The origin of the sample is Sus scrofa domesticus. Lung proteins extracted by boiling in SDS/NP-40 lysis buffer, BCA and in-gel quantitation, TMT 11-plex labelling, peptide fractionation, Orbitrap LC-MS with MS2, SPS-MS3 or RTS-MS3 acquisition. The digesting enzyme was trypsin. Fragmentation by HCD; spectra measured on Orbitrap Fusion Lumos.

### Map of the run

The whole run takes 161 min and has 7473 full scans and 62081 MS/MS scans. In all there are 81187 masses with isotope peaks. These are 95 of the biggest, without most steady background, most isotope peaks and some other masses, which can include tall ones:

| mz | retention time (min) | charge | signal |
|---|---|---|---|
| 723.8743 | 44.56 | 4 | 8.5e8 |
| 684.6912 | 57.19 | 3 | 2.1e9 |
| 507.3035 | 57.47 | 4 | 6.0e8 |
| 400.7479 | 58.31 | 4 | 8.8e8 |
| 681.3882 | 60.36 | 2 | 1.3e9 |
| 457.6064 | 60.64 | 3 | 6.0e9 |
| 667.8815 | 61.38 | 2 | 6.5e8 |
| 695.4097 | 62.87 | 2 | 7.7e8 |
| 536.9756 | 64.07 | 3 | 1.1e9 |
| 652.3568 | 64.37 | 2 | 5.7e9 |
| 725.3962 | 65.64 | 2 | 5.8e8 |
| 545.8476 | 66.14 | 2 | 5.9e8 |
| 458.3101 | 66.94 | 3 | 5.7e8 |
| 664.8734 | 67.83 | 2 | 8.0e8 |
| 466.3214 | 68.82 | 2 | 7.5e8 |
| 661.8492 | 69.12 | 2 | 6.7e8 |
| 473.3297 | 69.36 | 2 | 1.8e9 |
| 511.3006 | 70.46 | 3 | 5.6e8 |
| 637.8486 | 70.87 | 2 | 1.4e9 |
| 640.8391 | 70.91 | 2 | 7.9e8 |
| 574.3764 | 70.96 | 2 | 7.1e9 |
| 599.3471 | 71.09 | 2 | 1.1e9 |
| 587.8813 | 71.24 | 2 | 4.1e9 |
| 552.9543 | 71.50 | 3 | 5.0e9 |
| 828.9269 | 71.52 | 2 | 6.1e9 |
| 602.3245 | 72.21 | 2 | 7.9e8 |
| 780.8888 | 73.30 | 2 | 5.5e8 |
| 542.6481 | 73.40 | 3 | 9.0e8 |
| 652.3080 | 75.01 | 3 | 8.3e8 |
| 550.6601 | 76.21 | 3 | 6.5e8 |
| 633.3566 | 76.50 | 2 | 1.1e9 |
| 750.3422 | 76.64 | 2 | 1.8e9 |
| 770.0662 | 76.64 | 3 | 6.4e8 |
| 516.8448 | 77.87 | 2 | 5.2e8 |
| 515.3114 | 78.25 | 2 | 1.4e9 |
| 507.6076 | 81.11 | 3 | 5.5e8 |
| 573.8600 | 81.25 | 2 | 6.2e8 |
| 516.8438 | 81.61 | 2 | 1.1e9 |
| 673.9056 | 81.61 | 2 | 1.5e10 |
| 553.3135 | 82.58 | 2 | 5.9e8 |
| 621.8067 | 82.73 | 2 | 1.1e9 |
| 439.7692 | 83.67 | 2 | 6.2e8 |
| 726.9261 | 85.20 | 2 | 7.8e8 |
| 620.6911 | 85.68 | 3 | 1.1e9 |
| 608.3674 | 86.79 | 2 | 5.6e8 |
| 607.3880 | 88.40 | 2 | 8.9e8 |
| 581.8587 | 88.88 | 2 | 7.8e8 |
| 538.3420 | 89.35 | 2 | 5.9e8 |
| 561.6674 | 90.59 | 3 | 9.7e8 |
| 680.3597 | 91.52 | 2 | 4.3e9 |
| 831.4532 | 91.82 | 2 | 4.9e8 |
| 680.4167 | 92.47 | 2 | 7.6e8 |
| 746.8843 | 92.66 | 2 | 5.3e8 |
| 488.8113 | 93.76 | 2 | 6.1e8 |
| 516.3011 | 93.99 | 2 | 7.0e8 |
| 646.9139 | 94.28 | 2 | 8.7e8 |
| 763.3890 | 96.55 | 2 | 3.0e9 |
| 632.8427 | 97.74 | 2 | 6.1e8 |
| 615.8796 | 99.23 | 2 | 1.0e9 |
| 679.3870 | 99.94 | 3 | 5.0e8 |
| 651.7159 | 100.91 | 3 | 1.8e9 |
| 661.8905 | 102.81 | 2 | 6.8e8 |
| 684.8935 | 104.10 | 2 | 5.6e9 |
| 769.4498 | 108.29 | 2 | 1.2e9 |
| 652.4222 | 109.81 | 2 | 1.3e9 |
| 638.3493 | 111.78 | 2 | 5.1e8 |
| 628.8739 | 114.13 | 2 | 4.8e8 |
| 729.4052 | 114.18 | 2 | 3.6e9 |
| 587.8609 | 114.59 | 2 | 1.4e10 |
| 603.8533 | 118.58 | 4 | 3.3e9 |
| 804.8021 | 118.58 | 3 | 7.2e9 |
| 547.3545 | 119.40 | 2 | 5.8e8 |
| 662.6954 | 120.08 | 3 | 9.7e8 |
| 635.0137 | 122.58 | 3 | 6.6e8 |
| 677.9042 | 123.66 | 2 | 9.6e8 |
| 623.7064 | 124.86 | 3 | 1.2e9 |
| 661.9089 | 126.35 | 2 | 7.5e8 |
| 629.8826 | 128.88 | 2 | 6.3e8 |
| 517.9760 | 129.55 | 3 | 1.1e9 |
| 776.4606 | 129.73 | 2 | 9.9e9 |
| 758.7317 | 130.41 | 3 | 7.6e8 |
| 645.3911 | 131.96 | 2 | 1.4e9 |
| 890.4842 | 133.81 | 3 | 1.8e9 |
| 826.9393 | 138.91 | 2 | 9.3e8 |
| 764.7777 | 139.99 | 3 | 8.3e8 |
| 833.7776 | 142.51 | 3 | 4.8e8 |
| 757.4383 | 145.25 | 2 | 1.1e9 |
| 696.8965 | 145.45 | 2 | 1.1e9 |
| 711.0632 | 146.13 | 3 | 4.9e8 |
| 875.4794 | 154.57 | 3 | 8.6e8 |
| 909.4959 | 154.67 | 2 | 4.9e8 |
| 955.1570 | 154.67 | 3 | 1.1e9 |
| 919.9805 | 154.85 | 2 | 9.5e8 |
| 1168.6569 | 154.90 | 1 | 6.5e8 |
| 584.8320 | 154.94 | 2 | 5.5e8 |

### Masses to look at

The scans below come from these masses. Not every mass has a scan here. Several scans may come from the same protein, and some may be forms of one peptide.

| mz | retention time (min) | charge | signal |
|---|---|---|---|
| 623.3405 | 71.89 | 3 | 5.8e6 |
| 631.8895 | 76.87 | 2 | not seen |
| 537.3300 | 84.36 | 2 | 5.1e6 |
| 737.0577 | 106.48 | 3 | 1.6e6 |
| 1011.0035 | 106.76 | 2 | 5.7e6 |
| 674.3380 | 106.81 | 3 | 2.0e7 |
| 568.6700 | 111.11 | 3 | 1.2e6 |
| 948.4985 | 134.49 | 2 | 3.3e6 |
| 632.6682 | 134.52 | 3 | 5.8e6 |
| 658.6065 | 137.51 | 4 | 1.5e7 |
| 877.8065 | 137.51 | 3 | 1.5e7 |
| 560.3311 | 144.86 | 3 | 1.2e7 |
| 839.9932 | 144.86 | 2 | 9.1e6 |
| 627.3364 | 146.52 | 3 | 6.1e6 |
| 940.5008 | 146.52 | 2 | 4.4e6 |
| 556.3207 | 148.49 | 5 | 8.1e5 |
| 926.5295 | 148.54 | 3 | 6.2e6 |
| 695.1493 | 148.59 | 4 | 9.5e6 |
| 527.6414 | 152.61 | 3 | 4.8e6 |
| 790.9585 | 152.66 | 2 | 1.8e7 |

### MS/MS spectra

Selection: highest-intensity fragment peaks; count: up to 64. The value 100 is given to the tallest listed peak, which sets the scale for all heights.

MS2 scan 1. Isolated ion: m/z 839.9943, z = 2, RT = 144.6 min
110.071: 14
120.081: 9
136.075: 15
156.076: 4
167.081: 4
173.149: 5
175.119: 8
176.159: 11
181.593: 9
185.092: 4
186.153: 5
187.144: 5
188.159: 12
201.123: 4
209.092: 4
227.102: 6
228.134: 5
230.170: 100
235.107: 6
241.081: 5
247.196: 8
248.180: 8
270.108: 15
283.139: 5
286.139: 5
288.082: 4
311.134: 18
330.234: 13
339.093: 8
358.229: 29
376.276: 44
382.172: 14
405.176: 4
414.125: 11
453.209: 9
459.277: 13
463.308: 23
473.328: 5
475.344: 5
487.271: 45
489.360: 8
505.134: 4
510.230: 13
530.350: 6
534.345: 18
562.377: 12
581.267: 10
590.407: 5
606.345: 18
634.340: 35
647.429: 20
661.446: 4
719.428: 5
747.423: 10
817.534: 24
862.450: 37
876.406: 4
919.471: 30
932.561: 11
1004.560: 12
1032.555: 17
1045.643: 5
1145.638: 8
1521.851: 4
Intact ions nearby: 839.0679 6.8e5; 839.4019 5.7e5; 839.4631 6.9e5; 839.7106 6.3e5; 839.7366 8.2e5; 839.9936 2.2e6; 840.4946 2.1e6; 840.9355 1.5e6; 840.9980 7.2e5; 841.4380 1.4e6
Sequence: [TMT6plex]-QEFIDGILASK[TMT6plex]
Estimated confidence: secure
From: Microtubule-actin cross-linking factor 1 (A0A4X1VQE4)
Marked peaks:
| m/z | ion |
|---|---|
| 376.276 | y1 +K[TMT6plex] |
| 463.308 | y2 +S |
| 534.345 | y3 +A |
| 647.429 | y4 +L |
| 817.534 | y6 +GI |
| 932.561 | y7 +D |
| 1045.643 | y8 +I |
| 358.229 | b1 +[TMT6plex]-Q |
| 487.271 | b2 +E |
| 634.340 | b3 +F |
| 747.423 | b4 +I |
| 862.450 | b5 +D |
| 919.471 | b6 +G |
| 1032.555 | b7 +I |
| 1145.638 | b8 +L |
| 330.234 | a1 |
| 459.277 | a2 |
| 606.345 | a3 |
| 719.428 | a4 |
| 1004.560 | a7 |
| 286.139 | internal-IDG |
| 120.081 | immonium F |
| 230.170 | cleaved tag |

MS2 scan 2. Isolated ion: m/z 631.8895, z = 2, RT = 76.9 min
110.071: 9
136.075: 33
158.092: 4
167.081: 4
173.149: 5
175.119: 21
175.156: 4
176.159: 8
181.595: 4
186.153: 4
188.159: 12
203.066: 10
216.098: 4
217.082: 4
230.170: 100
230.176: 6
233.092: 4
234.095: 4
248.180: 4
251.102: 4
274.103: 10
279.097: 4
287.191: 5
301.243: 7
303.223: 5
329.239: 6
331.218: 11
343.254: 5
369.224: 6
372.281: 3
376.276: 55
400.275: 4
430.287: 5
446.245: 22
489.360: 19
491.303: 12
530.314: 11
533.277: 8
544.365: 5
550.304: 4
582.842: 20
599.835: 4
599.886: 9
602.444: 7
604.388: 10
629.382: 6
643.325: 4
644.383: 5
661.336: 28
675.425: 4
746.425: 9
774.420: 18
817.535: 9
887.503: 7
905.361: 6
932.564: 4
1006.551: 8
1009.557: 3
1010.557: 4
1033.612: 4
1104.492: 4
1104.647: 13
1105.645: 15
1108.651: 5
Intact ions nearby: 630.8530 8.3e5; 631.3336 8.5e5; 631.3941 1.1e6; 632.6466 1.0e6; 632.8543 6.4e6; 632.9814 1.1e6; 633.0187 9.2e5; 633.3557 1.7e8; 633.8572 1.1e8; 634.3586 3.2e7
Sequence: [TMT6plex]-TDSQILK[TMT6plex]
Estimated confidence: secure
From: Tyrosine-protein kinase receptor (INSR, A0A8D1AUW4)
Marked peaks:
| m/z | ion |
|---|---|
| 376.276 | y1 +K[TMT6plex] |
| 489.360 | y2 +L |
| 602.444 | y3 +I |
| 817.535 | y5 +SQ |
| 932.564 | y6 +D |
| 331.218 | b1 +[TMT6plex]-T |
| 446.245 | b2 +D |
| 533.277 | b3 +S |
| 661.336 | b4 +Q |
| 774.420 | b5 +I |
| 887.503 | b6 +L |
| 643.325 | b4-H2O |
| 303.223 | a1 |
| 746.425 | a5 |
| 230.170 | cleaved tag |

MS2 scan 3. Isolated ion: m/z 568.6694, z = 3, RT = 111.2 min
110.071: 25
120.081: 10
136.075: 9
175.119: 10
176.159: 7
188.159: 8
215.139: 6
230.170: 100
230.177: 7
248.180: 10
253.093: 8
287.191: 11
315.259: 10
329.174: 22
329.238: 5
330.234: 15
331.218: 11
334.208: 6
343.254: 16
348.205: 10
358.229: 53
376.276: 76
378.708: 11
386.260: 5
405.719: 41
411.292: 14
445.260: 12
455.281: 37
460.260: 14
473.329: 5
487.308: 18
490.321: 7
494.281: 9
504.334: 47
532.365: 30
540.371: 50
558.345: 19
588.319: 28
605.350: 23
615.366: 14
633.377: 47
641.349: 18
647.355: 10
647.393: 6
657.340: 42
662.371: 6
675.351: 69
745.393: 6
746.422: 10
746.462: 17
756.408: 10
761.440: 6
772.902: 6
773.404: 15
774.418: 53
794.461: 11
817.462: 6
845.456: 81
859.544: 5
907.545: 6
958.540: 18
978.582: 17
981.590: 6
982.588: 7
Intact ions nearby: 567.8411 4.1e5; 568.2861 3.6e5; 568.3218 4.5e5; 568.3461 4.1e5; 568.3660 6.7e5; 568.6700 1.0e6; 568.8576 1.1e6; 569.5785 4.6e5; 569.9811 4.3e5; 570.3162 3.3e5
Sequence: [TMT6plex]-TEQSVALLEQK[TMT6plex]
Estimated confidence: secure
From: Microtubule-actin cross-linking factor 1 (A0A4X1VQE4)
Marked peaks:
| m/z | ion |
|---|---|
| 376.276 | y1 +K[TMT6plex] |
| 504.334 | y2 +Q |
| 633.377 | y3 +E |
| 746.462 | y4 +L |
| 859.544 | y5 +L |
| 331.218 | b1 +[TMT6plex]-T |
| 460.260 | b2 +E |
| 588.319 | b3 +Q |
| 675.351 | b4 +S |
| 774.418 | b5 +V |
| 845.456 | b6 +A |
| 958.540 | b7 +L |
| 487.308 | y2-NH3 |
| 615.366 | y3-H2O |
| 657.340 | b4-H2O |
| 756.408 | b5-H2O |
| 647.355 | a4 |
| 746.422 | a5 |
| 817.462 | a6 |
| 230.170 | cleaved tag |

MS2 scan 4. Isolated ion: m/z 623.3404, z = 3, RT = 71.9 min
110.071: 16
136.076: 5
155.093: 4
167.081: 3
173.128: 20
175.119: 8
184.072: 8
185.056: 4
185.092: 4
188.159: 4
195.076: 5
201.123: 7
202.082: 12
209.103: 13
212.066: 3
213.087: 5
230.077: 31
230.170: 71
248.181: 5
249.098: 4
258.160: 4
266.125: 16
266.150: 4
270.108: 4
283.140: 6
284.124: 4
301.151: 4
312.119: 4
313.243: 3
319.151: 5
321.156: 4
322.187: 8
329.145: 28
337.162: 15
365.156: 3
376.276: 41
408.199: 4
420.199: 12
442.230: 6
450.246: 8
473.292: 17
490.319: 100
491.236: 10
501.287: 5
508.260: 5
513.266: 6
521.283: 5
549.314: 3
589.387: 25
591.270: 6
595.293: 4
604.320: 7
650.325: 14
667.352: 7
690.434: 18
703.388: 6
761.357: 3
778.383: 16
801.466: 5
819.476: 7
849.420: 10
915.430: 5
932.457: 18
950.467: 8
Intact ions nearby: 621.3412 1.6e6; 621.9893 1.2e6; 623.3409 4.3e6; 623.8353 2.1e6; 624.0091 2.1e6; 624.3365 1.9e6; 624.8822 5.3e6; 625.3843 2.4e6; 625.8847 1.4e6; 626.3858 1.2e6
Sequence: NDVLAHQATVETVNK[TMT6plex]
Estimated confidence: secure
From: Microtubule-actin cross-linking factor 1 (A0A4X1VQE4)
Marked peaks:
| m/z | ion |
|---|---|
| 376.276 | y1 +K[TMT6plex] |
| 490.319 | y2 +N |
| 589.387 | y3 +V |
| 690.434 | y4 +T |
| 819.476 | y5 +E |
| 230.077 | b2 +ND |
| 329.145 | b3 +V |
| 442.230 | b4 +L |
| 513.266 | b5 +A |
| 650.325 | b6 +H |
| 778.383 | b7 +Q |
| 849.420 | b8 +A |
| 950.467 | b9 +T |
| 473.292 | y2-NH3 |
| 801.466 | y5-H2O |
| 212.066 | b2-H2O |
| 312.119 | b3-NH3 |
| 761.357 | b7-NH3 |
| 932.457 | b9-H2O |
| 202.082 | a2 |
| 301.151 | a3 |
| 173.128 | internal-TV-CO |
| 201.123 | internal-TV |
| 209.103 | internal-AH |
| 266.125 | internal-HQ |
| 322.187 | internal-LAH |
| 337.162 | internal-AHQ |
| 408.199 | internal-AHQA |
| 450.246 | internal-LAHQ |
| 110.071 | immonium H |
| 230.170 | cleaved tag |

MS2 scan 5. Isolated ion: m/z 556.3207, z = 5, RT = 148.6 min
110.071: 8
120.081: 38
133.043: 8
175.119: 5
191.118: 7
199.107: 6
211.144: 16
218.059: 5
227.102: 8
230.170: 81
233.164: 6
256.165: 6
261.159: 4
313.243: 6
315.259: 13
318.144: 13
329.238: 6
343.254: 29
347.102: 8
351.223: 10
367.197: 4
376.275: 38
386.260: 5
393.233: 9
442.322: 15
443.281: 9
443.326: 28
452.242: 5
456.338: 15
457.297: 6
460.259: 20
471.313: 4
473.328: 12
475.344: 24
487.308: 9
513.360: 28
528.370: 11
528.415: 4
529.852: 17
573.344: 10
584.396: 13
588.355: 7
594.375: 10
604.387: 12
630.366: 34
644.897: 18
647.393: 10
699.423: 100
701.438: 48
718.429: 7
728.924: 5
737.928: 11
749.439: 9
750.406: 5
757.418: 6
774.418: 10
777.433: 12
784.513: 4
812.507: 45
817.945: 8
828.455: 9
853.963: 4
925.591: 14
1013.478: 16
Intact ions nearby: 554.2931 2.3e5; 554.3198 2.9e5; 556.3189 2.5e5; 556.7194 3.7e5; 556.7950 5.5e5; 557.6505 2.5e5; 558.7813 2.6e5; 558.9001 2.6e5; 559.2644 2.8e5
Sequence: [TMT6plex]-ILGADLIFAC[Carbamidomethyl]GETEK[TMT6plex]PEVK[TMT6plex]
Estimated confidence: secure
From: Microtubule-actin cross-linking factor 1 (A0A4X1VQE4)
Marked peaks:
| m/z | ion |
|---|---|
| 376.275 | y1 +K[TMT6plex] |
| 475.344 | y2 +V |
| 604.387 | y3 +E |
| 701.438 | y4 +P |
| 351.223 | y4++ |
| 529.852 | y5++ +K[TMT6plex] |
| 594.375 | y6++ +E |
| 644.897 | y7++ +T |
| 737.928 | y9++ +GE |
| 817.945 | y10++ +C[Carbamidomethyl] |
| 343.254 | b1 +[TMT6plex]-I |
| 456.338 | b2 +L |
| 513.360 | b3 +G |
| 584.396 | b4 +A |
| 699.423 | b5 +D |
| 812.507 | b6 +L |
| 925.591 | b7 +I |
| 728.924 | y9-H2O++ |
| 315.259 | a1 |
| 784.513 | a6 |
| 199.107 | internal-PE-CO |
| 218.059 | internal-C[Carbamidomethyl]G |
| 227.102 | internal-PE |
| 233.164 | internal-IF-CO |
| 261.159 | internal-IF |
| 347.102 | internal-C[Carbamidomethyl]GE |
| 487.308 | internal-EK[TMT6plex] |
| 588.355 | internal-TEK[TMT6plex] |
| 120.081 | immonium F |
| 133.043 | immonium C(cam) |
| 230.170 | cleaved tag |

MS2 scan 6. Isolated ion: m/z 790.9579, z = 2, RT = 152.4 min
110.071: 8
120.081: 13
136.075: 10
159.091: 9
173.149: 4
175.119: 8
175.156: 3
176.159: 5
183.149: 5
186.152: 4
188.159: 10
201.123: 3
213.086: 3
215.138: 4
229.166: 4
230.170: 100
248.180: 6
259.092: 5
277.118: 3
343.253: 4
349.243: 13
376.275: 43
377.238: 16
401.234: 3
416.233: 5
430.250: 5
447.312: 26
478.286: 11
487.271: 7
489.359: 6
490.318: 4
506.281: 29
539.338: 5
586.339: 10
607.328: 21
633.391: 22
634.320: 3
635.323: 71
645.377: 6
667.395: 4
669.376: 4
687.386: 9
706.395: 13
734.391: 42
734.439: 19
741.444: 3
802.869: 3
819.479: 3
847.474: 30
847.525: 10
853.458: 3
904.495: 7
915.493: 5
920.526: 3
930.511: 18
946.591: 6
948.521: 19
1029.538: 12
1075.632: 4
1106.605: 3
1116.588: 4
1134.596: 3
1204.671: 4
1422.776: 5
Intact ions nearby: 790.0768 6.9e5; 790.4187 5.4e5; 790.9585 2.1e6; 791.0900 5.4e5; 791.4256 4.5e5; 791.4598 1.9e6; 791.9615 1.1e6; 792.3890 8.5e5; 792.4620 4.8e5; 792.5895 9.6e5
Sequence: [TMT6plex]-FEEVLTWAK[TMT6plex]
Estimated confidence: secure
From: Microtubule-actin cross-linking factor 1 (A0A4X1VQE4)
Marked peaks:
| m/z | ion |
|---|---|
| 376.275 | y1 +K[TMT6plex] |
| 447.312 | y2 +A |
| 633.391 | y3 +W |
| 734.439 | y4 +T |
| 847.525 | y5 +L |
| 946.591 | y6 +V |
| 1075.632 | y7 +E |
| 1204.671 | y8 +E |
| 377.238 | b1 +[TMT6plex]-F |
| 506.281 | b2 +E |
| 635.323 | b3 +E |
| 734.391 | b4 +V |
| 847.474 | b5 +L |
| 948.521 | b6 +T |
| 1134.596 | b7 +W |
| 930.511 | b6-H2O |
| 1116.588 | b7-H2O |
| 349.243 | a1 |
| 478.286 | a2 |
| 607.328 | a3 |
| 706.395 | a4 |
| 819.479 | a5 |
| 920.526 | a6 |
| 1106.605 | a7 |
| 215.138 | internal-LT |
| 259.092 | internal-EE |
| 120.081 | immonium F |
| 159.091 | immonium W |
| 230.170 | cleaved tag |

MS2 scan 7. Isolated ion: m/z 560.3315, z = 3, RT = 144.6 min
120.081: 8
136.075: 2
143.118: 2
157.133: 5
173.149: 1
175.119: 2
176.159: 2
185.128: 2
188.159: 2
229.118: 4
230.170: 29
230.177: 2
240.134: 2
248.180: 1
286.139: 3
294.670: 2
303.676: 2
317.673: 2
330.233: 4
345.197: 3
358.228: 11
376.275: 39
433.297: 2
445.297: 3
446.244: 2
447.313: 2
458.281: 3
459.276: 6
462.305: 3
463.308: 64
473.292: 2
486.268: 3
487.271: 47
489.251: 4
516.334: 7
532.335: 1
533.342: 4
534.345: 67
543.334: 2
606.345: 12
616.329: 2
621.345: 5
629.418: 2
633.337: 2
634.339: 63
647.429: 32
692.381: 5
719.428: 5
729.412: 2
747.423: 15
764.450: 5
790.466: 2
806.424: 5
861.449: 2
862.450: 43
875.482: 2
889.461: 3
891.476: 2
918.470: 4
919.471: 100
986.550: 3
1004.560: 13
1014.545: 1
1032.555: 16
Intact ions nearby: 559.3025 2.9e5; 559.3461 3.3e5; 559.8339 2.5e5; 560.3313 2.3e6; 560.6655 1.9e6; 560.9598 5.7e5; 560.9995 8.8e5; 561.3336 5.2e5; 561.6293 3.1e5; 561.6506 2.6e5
Same neutral mass as scan 1, in a different charge state and at about the same time. Recurring here: scan 1's b4, b5, b6, b7, y1, y2, y3 and y4.
Sequence: [TMT6plex]-QEFIDGILASK[TMT6plex]
Estimated confidence: secure
From: Microtubule-actin cross-linking factor 1 (A0A4X1VQE4)
Marked peaks:
| m/z | ion |
|---|---|
| 376.275 | y1 +K[TMT6plex] |
| 463.308 | y2 +S |
| 534.345 | y3 +A |
| 647.429 | y4 +L |
| 358.228 | b1 +[TMT6plex]-Q |
| 487.271 | b2 +E |
| 634.339 | b3 +F |
| 747.423 | b4 +I |
| 862.450 | b5 +D |
| 919.471 | b6 +G |
| 1032.555 | b7 +I |
| 445.297 | y2-H2O |
| 516.334 | y3-H2O |
| 629.418 | y4-H2O |
| 616.329 | b3-H2O |
| 729.412 | b4-H2O |
| 1014.545 | b7-H2O |
| 330.233 | a1 |
| 459.276 | a2 |
| 606.345 | a3 |
| 719.428 | a4 |
| 891.476 | a6 |
| 1004.560 | a7 |
| 157.133 | internal-LA-CO |
| 185.128 | internal-LA |
| 229.118 | internal-ID |
| 286.139 | internal-IDG |
| 120.081 | immonium F |
| 230.170 | cleaved tag |

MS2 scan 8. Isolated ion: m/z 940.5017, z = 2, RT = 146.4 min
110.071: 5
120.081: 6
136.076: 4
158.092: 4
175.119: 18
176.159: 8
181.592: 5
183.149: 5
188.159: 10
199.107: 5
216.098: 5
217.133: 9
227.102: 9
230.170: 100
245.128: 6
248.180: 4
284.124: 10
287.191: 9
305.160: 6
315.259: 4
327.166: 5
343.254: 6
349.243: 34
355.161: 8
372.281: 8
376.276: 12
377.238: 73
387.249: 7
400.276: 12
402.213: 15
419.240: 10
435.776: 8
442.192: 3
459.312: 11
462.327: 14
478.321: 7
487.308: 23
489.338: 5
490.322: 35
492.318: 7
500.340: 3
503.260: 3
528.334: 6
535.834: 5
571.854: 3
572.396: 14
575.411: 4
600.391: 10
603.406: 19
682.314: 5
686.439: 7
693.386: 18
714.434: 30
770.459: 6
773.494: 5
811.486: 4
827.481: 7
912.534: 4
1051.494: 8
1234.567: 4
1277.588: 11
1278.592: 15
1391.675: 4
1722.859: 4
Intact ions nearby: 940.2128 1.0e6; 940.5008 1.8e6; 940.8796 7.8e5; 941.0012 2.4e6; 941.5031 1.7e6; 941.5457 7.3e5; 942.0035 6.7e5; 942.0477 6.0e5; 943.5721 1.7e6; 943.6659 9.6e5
Sequence: [TMT6plex]-FILPEGASQGMTPFR
Estimated confidence: probable
From: Microtubule-actin cross-linking factor 1 (A0A4X1VQE4)
Marked peaks:
| m/z | ion |
|---|---|
| 175.119 | y1 +R |
| 419.240 | y3 +PF |
| 1051.494 | y10 |
| 1277.588 | y12 +PE |
| 377.238 | b1 +[TMT6plex]-F |
| 490.322 | b2 +I |
| 603.406 | b3 +L |
| 158.092 | y1-NH3 |
| 305.160 | y2-NH3 |
| 402.213 | y3-NH3 |
| 503.260 | y4-NH3 |
| 811.486 | b5-H2O |
| 349.243 | a1 |
| 462.327 | a2 |
| 575.411 | a3 |
| 216.098 | internal-GAS |
| 284.124 | internal-PEG |
| 355.161 | internal-PEGA |
| 442.192 | internal-PEGAS |
| 120.081 | immonium F |
| 230.170 | cleaved tag |
| 1278.592 | y12 13C |

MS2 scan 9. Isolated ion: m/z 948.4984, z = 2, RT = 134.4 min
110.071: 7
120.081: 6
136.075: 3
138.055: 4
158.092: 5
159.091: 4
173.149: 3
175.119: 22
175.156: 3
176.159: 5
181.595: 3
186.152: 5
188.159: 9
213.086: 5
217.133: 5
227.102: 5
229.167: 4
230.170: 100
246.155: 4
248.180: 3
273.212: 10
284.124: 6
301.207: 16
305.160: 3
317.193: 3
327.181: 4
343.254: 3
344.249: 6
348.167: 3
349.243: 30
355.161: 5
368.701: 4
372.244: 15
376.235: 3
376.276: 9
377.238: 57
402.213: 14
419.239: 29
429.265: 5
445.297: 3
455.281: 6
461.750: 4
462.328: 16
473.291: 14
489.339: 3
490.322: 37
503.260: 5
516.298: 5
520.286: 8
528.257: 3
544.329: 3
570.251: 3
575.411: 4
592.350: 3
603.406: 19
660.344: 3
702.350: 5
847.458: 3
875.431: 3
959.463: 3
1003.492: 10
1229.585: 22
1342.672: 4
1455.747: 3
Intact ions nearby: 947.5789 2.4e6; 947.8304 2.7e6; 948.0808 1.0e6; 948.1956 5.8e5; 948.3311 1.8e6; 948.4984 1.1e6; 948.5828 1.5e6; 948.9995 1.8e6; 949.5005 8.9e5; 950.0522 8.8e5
Compared with scan 8, the neutral mass is about 15.99 Da heavier. The peaks in common include scan 8's b1, b2, b3, y1 and y3.
Sequence: [TMT6plex]-FILPEGASQGM[Oxidation]TPFR
Estimated confidence: probable
From: Microtubule-actin cross-linking factor 1 (A0A4X1VQE4)
Marked peaks:
| m/z | ion |
|---|---|
| 175.119 | y1 +R |
| 419.239 | y3 +PF |
| 520.286 | y4 +T |
| 377.238 | b1 +[TMT6plex]-F |
| 490.322 | b2 +I |
| 603.406 | b3 +L |
| 158.092 | y1-NH3 |
| 305.160 | y2-NH3 |
| 402.213 | y3-NH3 |
| 503.260 | y4-NH3 |
| 660.344 | y6-CH4SO |
| 875.431 | y8-CH4SO |
| 1003.492 | y10-CH4SO |
| 1229.585 | y12-CH4SO |
| 1342.672 | y13-CH4SO |
| 1455.747 | y14-CH4SO |
| 349.243 | a1 |
| 462.328 | a2 |
| 575.411 | a3 |
| 227.102 | internal-PE |
| 284.124 | internal-PEG |
| 355.161 | internal-PEGA |
| 570.251 | internal-PEGASQ |
| 120.081 | immonium F |
| 230.170 | cleaved tag |

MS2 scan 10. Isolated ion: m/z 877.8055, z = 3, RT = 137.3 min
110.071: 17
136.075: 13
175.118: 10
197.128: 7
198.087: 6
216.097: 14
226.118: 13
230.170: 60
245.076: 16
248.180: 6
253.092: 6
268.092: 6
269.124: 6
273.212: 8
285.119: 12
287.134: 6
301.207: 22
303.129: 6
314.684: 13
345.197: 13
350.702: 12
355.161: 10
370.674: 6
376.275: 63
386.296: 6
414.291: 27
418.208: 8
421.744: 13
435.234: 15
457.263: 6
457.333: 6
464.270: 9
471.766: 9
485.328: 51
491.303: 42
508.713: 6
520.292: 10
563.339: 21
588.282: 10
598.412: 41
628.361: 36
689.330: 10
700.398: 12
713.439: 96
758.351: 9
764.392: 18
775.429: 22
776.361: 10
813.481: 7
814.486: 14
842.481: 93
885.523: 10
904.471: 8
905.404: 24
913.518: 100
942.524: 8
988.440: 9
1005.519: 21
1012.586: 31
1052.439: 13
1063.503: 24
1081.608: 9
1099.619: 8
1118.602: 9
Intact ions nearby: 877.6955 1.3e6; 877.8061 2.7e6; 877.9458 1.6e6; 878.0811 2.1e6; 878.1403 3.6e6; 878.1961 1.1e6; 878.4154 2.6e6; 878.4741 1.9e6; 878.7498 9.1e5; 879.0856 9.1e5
Sequence: [TMT6plex]-ALALDEAVSQSAQITEFHDK[TMT6plex]
Estimated confidence: secure
From: Microtubule-actin cross-linking factor 1 (A0A4X1VQE4)
Marked peaks:
| m/z | ion |
|---|---|
| 376.275 | y1 +K[TMT6plex] |
| 491.303 | y2 +D |
| 628.361 | y3 +H |
| 314.684 | y3++ |
| 775.429 | y4 +F |
| 904.471 | y5 +E |
| 1005.519 | y6 +T |
| 1118.602 | y7 +I |
| 301.207 | b1 +[TMT6plex]-A |
| 414.291 | b2 +L |
| 485.328 | b3 +A |
| 598.412 | b4 +L |
| 713.439 | b5 +D |
| 842.481 | b6 +E |
| 913.518 | b7 +A |
| 1012.586 | b8 +V |
| 1099.619 | b9 +S |
| 1081.608 | b9-H2O |
| 273.212 | a1 |
| 386.296 | a2 |
| 457.333 | a3 |
| 814.486 | a6 |
| 885.523 | a7 |
| 198.087 | internal-SQ-H2O |
| 216.097 | internal-SQ |
| 245.076 | internal-DE |
| 253.092 | internal-HD |
| 269.124 | internal-QSA-H2O |
| 285.119 | internal-SQS-H2O |
| 287.134 | internal-QSA |
| 303.129 | internal-SQS |
| 110.071 | immonium H |
| 230.170 | cleaved tag |

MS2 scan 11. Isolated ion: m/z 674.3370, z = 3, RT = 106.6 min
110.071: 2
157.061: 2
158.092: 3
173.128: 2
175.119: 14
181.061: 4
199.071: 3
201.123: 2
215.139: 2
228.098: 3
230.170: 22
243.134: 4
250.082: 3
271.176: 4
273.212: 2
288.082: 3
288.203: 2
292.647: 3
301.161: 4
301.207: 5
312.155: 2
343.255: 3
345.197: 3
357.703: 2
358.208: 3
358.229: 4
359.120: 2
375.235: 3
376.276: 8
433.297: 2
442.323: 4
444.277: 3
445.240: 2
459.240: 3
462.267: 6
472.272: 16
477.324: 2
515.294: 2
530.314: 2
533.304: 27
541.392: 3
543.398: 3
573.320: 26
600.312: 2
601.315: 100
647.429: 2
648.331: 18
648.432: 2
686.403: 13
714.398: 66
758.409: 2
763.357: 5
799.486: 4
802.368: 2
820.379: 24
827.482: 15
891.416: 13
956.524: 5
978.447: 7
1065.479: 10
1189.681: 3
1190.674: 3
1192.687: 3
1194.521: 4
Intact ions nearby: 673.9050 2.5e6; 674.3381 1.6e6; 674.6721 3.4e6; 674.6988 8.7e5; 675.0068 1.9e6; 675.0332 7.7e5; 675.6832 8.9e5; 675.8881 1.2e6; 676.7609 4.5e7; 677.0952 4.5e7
Sequence: [TMT6plex]-AGNELLESSAGDDASSLR
Estimated confidence: secure
From: Microtubule-actin cross-linking factor 1 (A0A4X1VQE4)
Marked peaks:
| m/z | ion |
|---|---|
| 175.119 | y1 +R |
| 288.203 | y2 +L |
| 375.235 | y3 +S |
| 462.267 | y4 +S |
| 533.304 | y5 +A |
| 648.331 | y6 +D |
| 763.357 | y7 +D |
| 820.379 | y8 +G |
| 891.416 | y9 +A |
| 978.447 | y10 +S |
| 1065.479 | y11 +S |
| 1194.521 | y12 +E |
| 301.207 | b1 +[TMT6plex]-A |
| 358.229 | b2 +G |
| 472.272 | b3 +N |
| 601.315 | b4 +E |
| 714.398 | b5 +L |
| 827.482 | b6 +L |
| 956.524 | b7 +E |
| 158.092 | y1-NH3 |
| 271.176 | y2-NH3 |
| 358.208 | y3-NH3 |
| 445.240 | y4-NH3 |
| 515.294 | y5-H2O |
| 802.368 | y8-H2O |
| 273.212 | a1 |
| 444.277 | a3 |
| 573.320 | a4 |
| 686.403 | a5 |
| 799.486 | a6 |
| 173.128 | internal-SL-CO |
| 201.123 | internal-SL |
| 215.139 | internal-EL-CO |
| 243.134 | internal-EL |
| 288.082 | internal-GDD |
| 359.120 | internal-AGDD |
| 230.170 | cleaved tag |

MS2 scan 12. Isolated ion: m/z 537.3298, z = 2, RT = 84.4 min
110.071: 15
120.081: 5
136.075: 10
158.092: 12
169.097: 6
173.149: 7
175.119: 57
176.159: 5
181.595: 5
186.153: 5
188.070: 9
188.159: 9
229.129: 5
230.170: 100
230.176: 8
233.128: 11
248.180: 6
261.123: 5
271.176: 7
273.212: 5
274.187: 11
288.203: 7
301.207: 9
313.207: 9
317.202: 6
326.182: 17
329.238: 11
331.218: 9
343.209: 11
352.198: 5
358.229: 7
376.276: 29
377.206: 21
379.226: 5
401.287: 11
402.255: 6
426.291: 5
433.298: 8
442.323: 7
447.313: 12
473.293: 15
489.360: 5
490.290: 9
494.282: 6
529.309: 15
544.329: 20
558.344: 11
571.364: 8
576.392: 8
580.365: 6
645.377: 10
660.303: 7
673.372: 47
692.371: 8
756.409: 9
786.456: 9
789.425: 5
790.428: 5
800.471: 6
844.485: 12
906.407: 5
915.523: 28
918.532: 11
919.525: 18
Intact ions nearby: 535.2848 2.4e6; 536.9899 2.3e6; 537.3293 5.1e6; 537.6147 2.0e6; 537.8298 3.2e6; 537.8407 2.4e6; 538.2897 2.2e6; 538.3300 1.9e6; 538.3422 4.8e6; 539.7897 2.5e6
Sequence: [TMT6plex]-ATAAELLR
Estimated confidence: secure
From: Retinol dehydrogenase 14 (RDH14, A0A8D1DLS4)
Marked peaks:
| m/z | ion |
|---|---|
| 175.119 | y1 +R |
| 288.203 | y2 +L |
| 401.287 | y3 +L |
| 301.207 | b1 +[TMT6plex]-A |
| 402.255 | b2 +T |
| 473.293 | b3 +A |
| 544.329 | b4 +A |
| 673.372 | b5 +E |
| 786.456 | b6 +L |
| 158.092 | y1-NH3 |
| 271.176 | y2-NH3 |
| 273.212 | a1 |
| 645.377 | a5 |
| 230.170 | cleaved tag |

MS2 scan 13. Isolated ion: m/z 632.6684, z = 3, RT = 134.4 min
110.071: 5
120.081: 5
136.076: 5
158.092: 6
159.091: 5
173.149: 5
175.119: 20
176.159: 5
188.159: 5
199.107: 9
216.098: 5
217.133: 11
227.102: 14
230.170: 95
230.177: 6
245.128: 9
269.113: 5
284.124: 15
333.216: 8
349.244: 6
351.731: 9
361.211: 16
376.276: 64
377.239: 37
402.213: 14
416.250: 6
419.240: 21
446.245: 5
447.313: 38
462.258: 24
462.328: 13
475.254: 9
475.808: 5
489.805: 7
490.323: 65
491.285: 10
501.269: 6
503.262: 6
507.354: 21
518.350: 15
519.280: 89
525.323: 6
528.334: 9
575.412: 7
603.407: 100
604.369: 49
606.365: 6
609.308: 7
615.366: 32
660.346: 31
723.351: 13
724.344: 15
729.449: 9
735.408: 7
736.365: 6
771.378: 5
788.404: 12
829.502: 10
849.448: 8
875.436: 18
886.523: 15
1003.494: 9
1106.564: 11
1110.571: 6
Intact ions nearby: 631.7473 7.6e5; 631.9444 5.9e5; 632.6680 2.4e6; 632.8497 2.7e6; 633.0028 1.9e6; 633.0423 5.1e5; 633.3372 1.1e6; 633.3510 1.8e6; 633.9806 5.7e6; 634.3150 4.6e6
Same neutral mass as scan 9, in a different charge state and at about the same time. Shared peaks include that scan's b1, b2, b3, y1 and y3.
Sequence: [TMT6plex]-FILPEGASQGM[Oxidation]TPFR
Estimated confidence: secure
From: Microtubule-actin cross-linking factor 1 (A0A4X1VQE4)
Marked peaks:
| m/z | ion |
|---|---|
| 175.119 | y1 +R |
| 419.240 | y3 +PF |
| 724.344 | y6 +GM[Oxidation]T |
| 377.239 | b1 +[TMT6plex]-F |
| 490.323 | b2 +I |
| 603.407 | b3 +L |
| 829.502 | b5 +PE |
| 886.523 | b6 +G |
| 158.092 | y1-NH3 |
| 402.213 | y3-NH3 |
| 503.262 | y4-NH3 |
| 660.346 | y6-CH4SO |
| 788.404 | y7-CH4SO |
| 875.436 | y8-CH4SO |
| 1003.494 | y10-CH4SO |
| 349.244 | a1 |
| 462.328 | a2 |
| 575.412 | a3 |
| 216.098 | internal-GAS |
| 284.124 | internal-PEG |
| 120.081 | immonium F |
| 230.170 | cleaved tag |

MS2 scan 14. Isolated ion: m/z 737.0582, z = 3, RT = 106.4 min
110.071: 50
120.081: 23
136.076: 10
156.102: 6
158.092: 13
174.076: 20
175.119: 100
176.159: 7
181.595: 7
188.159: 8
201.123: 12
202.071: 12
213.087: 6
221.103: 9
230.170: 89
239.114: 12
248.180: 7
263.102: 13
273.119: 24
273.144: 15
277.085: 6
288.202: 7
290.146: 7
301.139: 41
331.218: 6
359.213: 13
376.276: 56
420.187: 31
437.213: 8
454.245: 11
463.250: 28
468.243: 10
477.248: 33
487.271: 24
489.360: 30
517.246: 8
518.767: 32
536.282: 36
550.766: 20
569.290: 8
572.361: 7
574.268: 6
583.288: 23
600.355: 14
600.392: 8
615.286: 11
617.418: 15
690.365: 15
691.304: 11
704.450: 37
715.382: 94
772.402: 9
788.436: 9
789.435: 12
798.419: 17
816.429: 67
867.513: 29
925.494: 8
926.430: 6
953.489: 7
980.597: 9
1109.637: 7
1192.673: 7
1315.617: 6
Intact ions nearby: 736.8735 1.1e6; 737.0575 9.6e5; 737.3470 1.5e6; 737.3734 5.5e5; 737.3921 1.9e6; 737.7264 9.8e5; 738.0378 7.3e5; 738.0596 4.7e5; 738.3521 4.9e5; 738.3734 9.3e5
Sequence: [TMT6plex]-EQLDTHM[Oxidation]ELYSQLK[TMT6plex]
Estimated confidence: secure
From: Microtubule-actin cross-linking factor 1 (A0A4X1VQE4)
Marked peaks:
| m/z | ion |
|---|---|
| 376.276 | y1 +K[TMT6plex] |
| 489.360 | y2 +L |
| 617.418 | y3 +Q |
| 704.450 | y4 +S |
| 867.513 | y5 +Y |
| 980.597 | y6 +L |
| 1109.637 | y7 +E |
| 359.213 | b1 +[TMT6plex]-E |
| 487.271 | b2 +Q |
| 600.355 | b3 +L |
| 715.382 | b4 +D |
| 816.429 | b5 +T |
| 953.489 | b6 +H |
| 477.248 | b6++ |
| 550.766 | b7++ +M[Oxidation] |
| 615.286 | b8++ +E |
| 600.392 | y3-NH3 |
| 1192.673 | y8-CH4SO |
| 798.419 | b5-H2O |
| 468.243 | b6-H2O++ |
| 331.218 | a1 |
| 572.361 | a3 |
| 788.436 | a5 |
| 925.494 | a6 |
| 221.103 | internal-TH-H2O |
| 239.114 | internal-TH |
| 277.085 | internal-M[Oxidation]E |
| 110.071 | immonium H |
| 136.076 | immonium Y |
| 230.170 | cleaved tag |

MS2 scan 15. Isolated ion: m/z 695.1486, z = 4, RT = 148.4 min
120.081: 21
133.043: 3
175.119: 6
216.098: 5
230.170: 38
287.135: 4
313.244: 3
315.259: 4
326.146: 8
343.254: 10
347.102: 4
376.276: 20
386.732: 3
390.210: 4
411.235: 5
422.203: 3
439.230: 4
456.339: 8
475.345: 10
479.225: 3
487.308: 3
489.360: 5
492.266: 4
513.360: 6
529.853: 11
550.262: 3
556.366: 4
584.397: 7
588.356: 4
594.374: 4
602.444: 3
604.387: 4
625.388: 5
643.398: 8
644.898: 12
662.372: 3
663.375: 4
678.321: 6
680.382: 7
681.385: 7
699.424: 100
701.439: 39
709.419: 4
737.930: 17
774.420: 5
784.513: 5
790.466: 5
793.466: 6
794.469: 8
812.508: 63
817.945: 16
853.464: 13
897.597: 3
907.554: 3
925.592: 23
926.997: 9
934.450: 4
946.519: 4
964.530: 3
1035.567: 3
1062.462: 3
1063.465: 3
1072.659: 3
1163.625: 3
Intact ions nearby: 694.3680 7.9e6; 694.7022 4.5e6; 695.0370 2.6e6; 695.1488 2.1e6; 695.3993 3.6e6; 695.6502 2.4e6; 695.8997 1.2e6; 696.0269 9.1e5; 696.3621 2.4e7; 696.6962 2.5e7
Same neutral mass as scan 5, at another charge and at about the same time. Recurring here: that scan's y2, y3, y4, y5++, y6++, y7++, y9++ and y10++.
Sequence: [TMT6plex]-ILGADLIFAC[Carbamidomethyl]GETEK[TMT6plex]PEVK[TMT6plex]
Estimated confidence: secure
From: Microtubule-actin cross-linking factor 1 (A0A4X1VQE4)
Marked peaks:
| m/z | ion |
|---|---|
| 376.276 | y1 +K[TMT6plex] |
| 475.345 | y2 +V |
| 604.387 | y3 +E |
| 701.439 | y4 +P |
| 529.853 | y5++ +K[TMT6plex] |
| 594.374 | y6++ +E |
| 644.898 | y7++ +T |
| 709.419 | y8++ +E |
| 737.930 | y9++ +G |
| 817.945 | y10++ +C[Carbamidomethyl] |
| 853.464 | y11++ +A |
| 926.997 | y12++ +F |
| 343.254 | b1 +[TMT6plex]-I |
| 456.339 | b2 +L |
| 513.360 | b3 +G |
| 584.397 | b4 +A |
| 699.424 | b5 +D |
| 812.508 | b6 +L |
| 925.592 | b7 +I |
| 1072.659 | b8 +F |
| 315.259 | a1 |
| 784.513 | a6 |
| 897.597 | a7 |
| 347.102 | internal-C[Carbamidomethyl]GE |
| 487.308 | internal-EK[TMT6plex] |
| 588.356 | internal-TEK[TMT6plex] |
| 120.081 | immonium F |
| 133.043 | immonium C(cam) |
| 230.170 | cleaved tag |

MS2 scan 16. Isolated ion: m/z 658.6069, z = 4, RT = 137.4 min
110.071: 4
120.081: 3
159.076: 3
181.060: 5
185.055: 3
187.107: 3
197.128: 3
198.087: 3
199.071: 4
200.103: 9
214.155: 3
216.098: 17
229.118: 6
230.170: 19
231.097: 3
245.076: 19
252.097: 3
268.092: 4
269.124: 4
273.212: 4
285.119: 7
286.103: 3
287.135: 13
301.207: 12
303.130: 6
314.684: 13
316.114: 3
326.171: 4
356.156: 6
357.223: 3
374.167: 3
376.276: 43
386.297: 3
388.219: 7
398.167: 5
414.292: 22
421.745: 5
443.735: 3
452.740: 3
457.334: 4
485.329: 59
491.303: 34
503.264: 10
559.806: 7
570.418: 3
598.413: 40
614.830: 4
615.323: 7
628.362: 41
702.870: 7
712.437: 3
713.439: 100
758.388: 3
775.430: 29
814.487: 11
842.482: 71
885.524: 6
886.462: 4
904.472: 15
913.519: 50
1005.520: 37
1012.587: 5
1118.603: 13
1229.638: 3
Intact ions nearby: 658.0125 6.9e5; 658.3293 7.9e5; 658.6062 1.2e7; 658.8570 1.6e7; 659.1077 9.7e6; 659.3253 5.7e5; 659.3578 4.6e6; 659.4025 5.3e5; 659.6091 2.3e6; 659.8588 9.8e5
The same neutral mass as scan 10, at another charge and at about the same time. The peaks in common include that scan's y1, y2, y3, y3++, y4, y5, y6 and y7.
Sequence: [TMT6plex]-ALALDEAVSQSAQITEFHDK[TMT6plex]
Estimated confidence: secure
From: Microtubule-actin cross-linking factor 1 (A0A4X1VQE4)
Marked peaks:
| m/z | ion |
|---|---|
| 376.276 | y1 +K[TMT6plex] |
| 491.303 | y2 +D |
| 628.362 | y3 +H |
| 314.684 | y3++ |
| 775.430 | y4 +F |
| 388.219 | y4++ |
| 904.472 | y5 +E |
| 452.740 | y5++ |
| 1005.520 | y6 +T |
| 503.264 | y6++ |
| 1118.603 | y7 +I |
| 559.806 | y7++ |
| 702.870 | y10++ +SAQ |
| 301.207 | b1 +[TMT6plex]-A |
| 414.292 | b2 +L |
| 485.329 | b3 +A |
| 598.413 | b4 +L |
| 713.439 | b5 +D |
| 842.482 | b6 +E |
| 913.519 | b7 +A |
| 1012.587 | b8 +V |
| 886.462 | y5-H2O |
| 443.735 | y5-H2O++ |
| 1229.638 | y8-NH3 |
| 614.830 | y8-H2O++ |
| 615.323 | y8-NH3++ |
| 758.388 | y11-NH3++ |
| 273.212 | a1 |
| 386.297 | a2 |
| 457.334 | a3 |
| 570.418 | a4 |
| 814.487 | a6 |
| 885.524 | a7 |
| 159.076 | internal-SA |
| 187.107 | internal-VS |
| 198.087 | internal-SQ-H2O |
| 200.103 | internal-AQ |
| 216.098 | internal-SQ |
| 229.118 | internal-LD |
| 231.097 | internal-TE |
| 245.076 | internal-DE |
| 269.124 | internal-QSA-H2O |
| 285.119 | internal-SQS-H2O |
| 287.135 | internal-QSA |
| 303.130 | internal-SQS |
| 316.114 | internal-DEA |
| 374.167 | internal-SQSA |
| 110.071 | immonium H |
| 120.081 | immonium F |
| 230.170 | cleaved tag |

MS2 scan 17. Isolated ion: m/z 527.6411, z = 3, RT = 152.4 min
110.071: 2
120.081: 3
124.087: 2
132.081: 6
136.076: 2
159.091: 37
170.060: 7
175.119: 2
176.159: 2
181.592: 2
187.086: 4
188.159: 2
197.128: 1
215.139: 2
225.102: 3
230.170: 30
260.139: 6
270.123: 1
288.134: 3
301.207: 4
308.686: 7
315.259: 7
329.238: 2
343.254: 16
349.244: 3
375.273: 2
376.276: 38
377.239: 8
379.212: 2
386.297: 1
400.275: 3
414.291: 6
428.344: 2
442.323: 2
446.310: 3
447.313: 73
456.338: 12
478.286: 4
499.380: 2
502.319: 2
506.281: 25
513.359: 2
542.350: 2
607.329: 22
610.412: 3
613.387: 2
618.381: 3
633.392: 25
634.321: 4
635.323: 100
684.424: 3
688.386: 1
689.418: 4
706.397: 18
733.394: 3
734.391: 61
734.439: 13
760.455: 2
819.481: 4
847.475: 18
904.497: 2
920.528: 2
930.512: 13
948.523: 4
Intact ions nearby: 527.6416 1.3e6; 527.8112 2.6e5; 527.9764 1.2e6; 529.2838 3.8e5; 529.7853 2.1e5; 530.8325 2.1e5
Same neutral mass as scan 6, at another charge and at about the same time. Shared peaks include scan 6's b3, b4, b5, b6, y1, y2, y3 and y4.
Sequence: [TMT6plex]-FEEVLTWAK[TMT6plex]
Estimated confidence: secure
From: Microtubule-actin cross-linking factor 1 (A0A4X1VQE4)
Marked peaks:
| m/z | ion |
|---|---|
| 376.276 | y1 +K[TMT6plex] |
| 447.313 | y2 +A |
| 633.392 | y3 +W |
| 734.439 | y4 +T |
| 377.239 | b1 +[TMT6plex]-F |
| 506.281 | b2 +E |
| 635.323 | b3 +E |
| 734.391 | b4 +V |
| 847.475 | b5 +L |
| 948.523 | b6 +T |
| 308.686 | y3-NH3++ |
| 930.512 | b6-H2O |
| 349.244 | a1 |
| 478.286 | a2 |
| 607.329 | a3 |
| 706.397 | a4 |
| 819.481 | a5 |
| 920.528 | a6 |
| 197.128 | internal-LT-H2O |
| 215.139 | internal-LT |
| 260.139 | internal-TW-CO |
| 270.123 | internal-TW-H2O |
| 288.134 | internal-TW |
| 120.081 | immonium F |
| 159.091 | immonium W |
| 230.170 | cleaved tag |

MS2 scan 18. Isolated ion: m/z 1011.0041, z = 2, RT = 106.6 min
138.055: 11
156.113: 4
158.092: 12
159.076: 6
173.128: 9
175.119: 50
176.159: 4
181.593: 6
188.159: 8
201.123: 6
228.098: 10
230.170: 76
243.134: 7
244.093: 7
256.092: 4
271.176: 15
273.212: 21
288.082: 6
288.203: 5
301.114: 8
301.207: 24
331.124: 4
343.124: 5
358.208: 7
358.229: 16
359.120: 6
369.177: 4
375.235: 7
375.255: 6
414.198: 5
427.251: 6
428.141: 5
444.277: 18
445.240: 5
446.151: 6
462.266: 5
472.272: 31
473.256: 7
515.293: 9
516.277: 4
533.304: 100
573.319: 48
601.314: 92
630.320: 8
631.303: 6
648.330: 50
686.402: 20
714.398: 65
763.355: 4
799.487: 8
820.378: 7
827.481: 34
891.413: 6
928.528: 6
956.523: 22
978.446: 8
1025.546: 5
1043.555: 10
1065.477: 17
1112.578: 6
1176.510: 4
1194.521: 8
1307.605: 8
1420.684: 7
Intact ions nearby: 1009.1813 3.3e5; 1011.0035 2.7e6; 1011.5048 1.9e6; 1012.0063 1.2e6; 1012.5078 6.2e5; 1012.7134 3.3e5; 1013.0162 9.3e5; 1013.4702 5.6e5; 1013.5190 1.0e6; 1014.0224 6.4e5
Same neutral mass as scan 11, in a different charge state and at about the same time. The peaks in common include that scan's y5, y6, y7, y8, y9, y10, y11 and y12.
Sequence: [TMT6plex]-AGNELLESSAGDDASSLR
Estimated confidence: secure
From: Microtubule-actin cross-linking factor 1 (A0A4X1VQE4)
Marked peaks:
| m/z | ion |
|---|---|
| 175.119 | y1 +R |
| 288.203 | y2 +L |
| 375.235 | y3 +S |
| 462.266 | y4 +S |
| 533.304 | y5 +A |
| 648.330 | y6 +D |
| 763.355 | y7 +D |
| 820.378 | y8 +G |
| 891.413 | y9 +A |
| 978.446 | y10 +S |
| 1065.477 | y11 +S |
| 1194.521 | y12 +E |
| 1307.605 | y13 +L |
| 1420.684 | y14 +L |
| 301.207 | b1 +[TMT6plex]-A |
| 358.229 | b2 +G |
| 472.272 | b3 +N |
| 601.314 | b4 +E |
| 714.398 | b5 +L |
| 827.481 | b6 +L |
| 956.523 | b7 +E |
| 1043.555 | b8 +S |
| 158.092 | y1-NH3 |
| 271.176 | y2-NH3 |
| 358.208 | y3-NH3 |
| 445.240 | y4-NH3 |
| 515.293 | y5-H2O |
| 516.277 | y5-NH3 |
| 630.320 | y6-H2O |
| 631.303 | y6-NH3 |
| 1176.510 | y12-H2O |
| 1025.546 | b8-H2O |
| 1112.578 | b9-H2O |
| 273.212 | a1 |
| 444.277 | a3 |
| 573.319 | a4 |
| 686.402 | a5 |
| 799.487 | a6 |
| 928.528 | a7 |
| 159.076 | internal-SA |
| 173.128 | internal-SL-CO |
| 201.123 | internal-SL |
| 243.134 | internal-EL |
| 244.093 | internal-NE |
| 288.082 | internal-GDD |
| 301.114 | internal-GNE |
| 331.124 | internal-SAGD |
| 359.120 | internal-AGDD |
| 414.198 | internal-GNEL |
| 230.170 | cleaved tag |

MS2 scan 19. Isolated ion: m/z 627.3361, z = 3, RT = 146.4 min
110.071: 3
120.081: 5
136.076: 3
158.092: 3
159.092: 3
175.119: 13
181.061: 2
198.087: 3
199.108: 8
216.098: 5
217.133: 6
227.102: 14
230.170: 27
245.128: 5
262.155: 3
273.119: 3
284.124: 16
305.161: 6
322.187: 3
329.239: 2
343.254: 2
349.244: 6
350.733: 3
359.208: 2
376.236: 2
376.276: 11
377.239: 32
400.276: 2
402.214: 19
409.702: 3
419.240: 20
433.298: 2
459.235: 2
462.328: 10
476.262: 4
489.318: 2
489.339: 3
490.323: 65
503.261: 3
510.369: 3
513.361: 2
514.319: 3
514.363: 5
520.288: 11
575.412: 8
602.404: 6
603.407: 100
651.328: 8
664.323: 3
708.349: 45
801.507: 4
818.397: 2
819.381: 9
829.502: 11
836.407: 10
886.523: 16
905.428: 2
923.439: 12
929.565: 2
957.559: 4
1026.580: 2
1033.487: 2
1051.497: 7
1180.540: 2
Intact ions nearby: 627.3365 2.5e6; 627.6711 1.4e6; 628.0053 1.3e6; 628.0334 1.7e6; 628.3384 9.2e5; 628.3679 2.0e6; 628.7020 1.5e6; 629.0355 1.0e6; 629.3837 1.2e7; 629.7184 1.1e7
Same neutral mass as scan 8, in a different charge state and at about the same time. The peaks in common include scan 8's b1, b2, b3, y1, y3 and y10.
Sequence: [TMT6plex]-FILPEGASQGMTPFR
Estimated confidence: secure
From: Microtubule-actin cross-linking factor 1 (A0A4X1VQE4)
Marked peaks:
| m/z | ion |
|---|---|
| 175.119 | y1 +R |
| 322.187 | y2 +F |
| 419.240 | y3 +P |
| 520.288 | y4 +T |
| 651.328 | y5 +M |
| 708.349 | y6 +G |
| 836.407 | y7 +Q |
| 923.439 | y8 +S |
| 1051.497 | y10 +GA |
| 1180.540 | y11 +E |
| 377.239 | b1 +[TMT6plex]-F |
| 490.323 | b2 +I |
| 603.407 | b3 +L |
| 829.502 | b5 +PE |
| 886.523 | b6 +G |
| 957.559 | b7 +A |
| 158.092 | y1-NH3 |
| 305.161 | y2-NH3 |
| 402.214 | y3-NH3 |
| 503.261 | y4-NH3 |
| 818.397 | y7-H2O |
| 819.381 | y7-NH3 |
| 409.702 | y7-H2O++ |
| 905.428 | y8-H2O |
| 1033.487 | y10-H2O |
| 1026.580 | b8-H2O |
| 349.244 | a1 |
| 462.328 | a2 |
| 575.412 | a3 |
| 801.507 | a5 |
| 929.565 | a7 |
| 198.087 | internal-SQ-H2O |
| 199.108 | internal-TP |
| 216.098 | internal-SQ |
| 217.133 | internal-PF-CO |
| 227.102 | internal-PE |
| 245.128 | internal-PF |
| 273.119 | internal-SQG |
| 284.124 | internal-PEG |
| 120.081 | immonium F |
| 230.170 | cleaved tag |

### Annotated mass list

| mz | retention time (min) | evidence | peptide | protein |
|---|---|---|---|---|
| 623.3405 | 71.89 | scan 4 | NDVLAHQATVETVNK[TMT6plex] | Microtubule-actin cross-linking factor 1 (A0A4X1VQE4) |
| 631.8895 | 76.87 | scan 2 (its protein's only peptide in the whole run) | [TMT6plex]-TDSQILK[TMT6plex] | INSR (rests on one peptide) |
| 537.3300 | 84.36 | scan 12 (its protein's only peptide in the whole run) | [TMT6plex]-ATAAELLR | RDH14 (rests on one peptide) |
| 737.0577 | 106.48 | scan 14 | [TMT6plex]-EQLDTHM[Oxidation]ELYSQLK[TMT6plex] | Microtubule-actin cross-linking factor 1 (A0A4X1VQE4) |
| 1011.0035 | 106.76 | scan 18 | [TMT6plex]-AGNELLESSAGDDASSLR | Microtubule-actin cross-linking factor 1 (A0A4X1VQE4) |
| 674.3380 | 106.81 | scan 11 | [TMT6plex]-AGNELLESSAGDDASSLR | Microtubule-actin cross-linking factor 1 (A0A4X1VQE4) |
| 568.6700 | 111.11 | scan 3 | [TMT6plex]-TEQSVALLEQK[TMT6plex] | Microtubule-actin cross-linking factor 1 (A0A4X1VQE4) |
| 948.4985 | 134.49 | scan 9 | [TMT6plex]-FILPEGASQGM[Oxidation]TPFR | Microtubule-actin cross-linking factor 1 (A0A4X1VQE4) |
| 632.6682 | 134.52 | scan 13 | [TMT6plex]-FILPEGASQGM[Oxidation]TPFR | Microtubule-actin cross-linking factor 1 (A0A4X1VQE4) |
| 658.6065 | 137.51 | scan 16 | [TMT6plex]-ALALDEAVSQSAQITEFHDK[TMT6plex] | Microtubule-actin cross-linking factor 1 (A0A4X1VQE4) |
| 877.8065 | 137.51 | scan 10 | [TMT6plex]-ALALDEAVSQSAQITEFHDK[TMT6plex] | Microtubule-actin cross-linking factor 1 (A0A4X1VQE4) |
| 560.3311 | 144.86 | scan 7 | [TMT6plex]-QEFIDGILASK[TMT6plex] | Microtubule-actin cross-linking factor 1 (A0A4X1VQE4) |
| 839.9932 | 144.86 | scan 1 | [TMT6plex]-QEFIDGILASK[TMT6plex] | Microtubule-actin cross-linking factor 1 (A0A4X1VQE4) |
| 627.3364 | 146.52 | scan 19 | [TMT6plex]-FILPEGASQGMTPFR | Microtubule-actin cross-linking factor 1 (A0A4X1VQE4) |
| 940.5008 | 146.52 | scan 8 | [TMT6plex]-FILPEGASQGMTPFR | Microtubule-actin cross-linking factor 1 (A0A4X1VQE4) |
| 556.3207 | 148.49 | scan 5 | [TMT6plex]-ILGADLIFAC[Carbamidomethyl]GETEK[TMT6plex]PEVK[TMT6plex] | Microtubule-actin cross-linking factor 1 (A0A4X1VQE4) |
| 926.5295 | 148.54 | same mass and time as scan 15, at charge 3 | [TMT6plex]-ILGADLIFAC[Carbamidomethyl]GETEK[TMT6plex]PEVK[TMT6plex] | Microtubule-actin cross-linking factor 1 (A0A4X1VQE4) |
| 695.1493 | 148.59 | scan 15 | [TMT6plex]-ILGADLIFAC[Carbamidomethyl]GETEK[TMT6plex]PEVK[TMT6plex] | Microtubule-actin cross-linking factor 1 (A0A4X1VQE4) |
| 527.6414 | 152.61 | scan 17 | [TMT6plex]-FEEVLTWAK[TMT6plex] | Microtubule-actin cross-linking factor 1 (A0A4X1VQE4) |
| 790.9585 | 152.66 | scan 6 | [TMT6plex]-FEEVLTWAK[TMT6plex] | Microtubule-actin cross-linking factor 1 (A0A4X1VQE4) |

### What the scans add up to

- Scans 1, 3, 4, 5, 6, 7, 8, 9, 10, 11, 13, 14, 15, 16, 17, 18 and 19: 9 peptides of Microtubule-actin cross-linking factor 1 (A0A4X1VQE4). These scans cover residues 5899-5918, 6085-6103, 6290-6322, 6389-6402, 6431-6441, 6878-6886, 7083-7093 and 7227-7241 of its 7450 residues.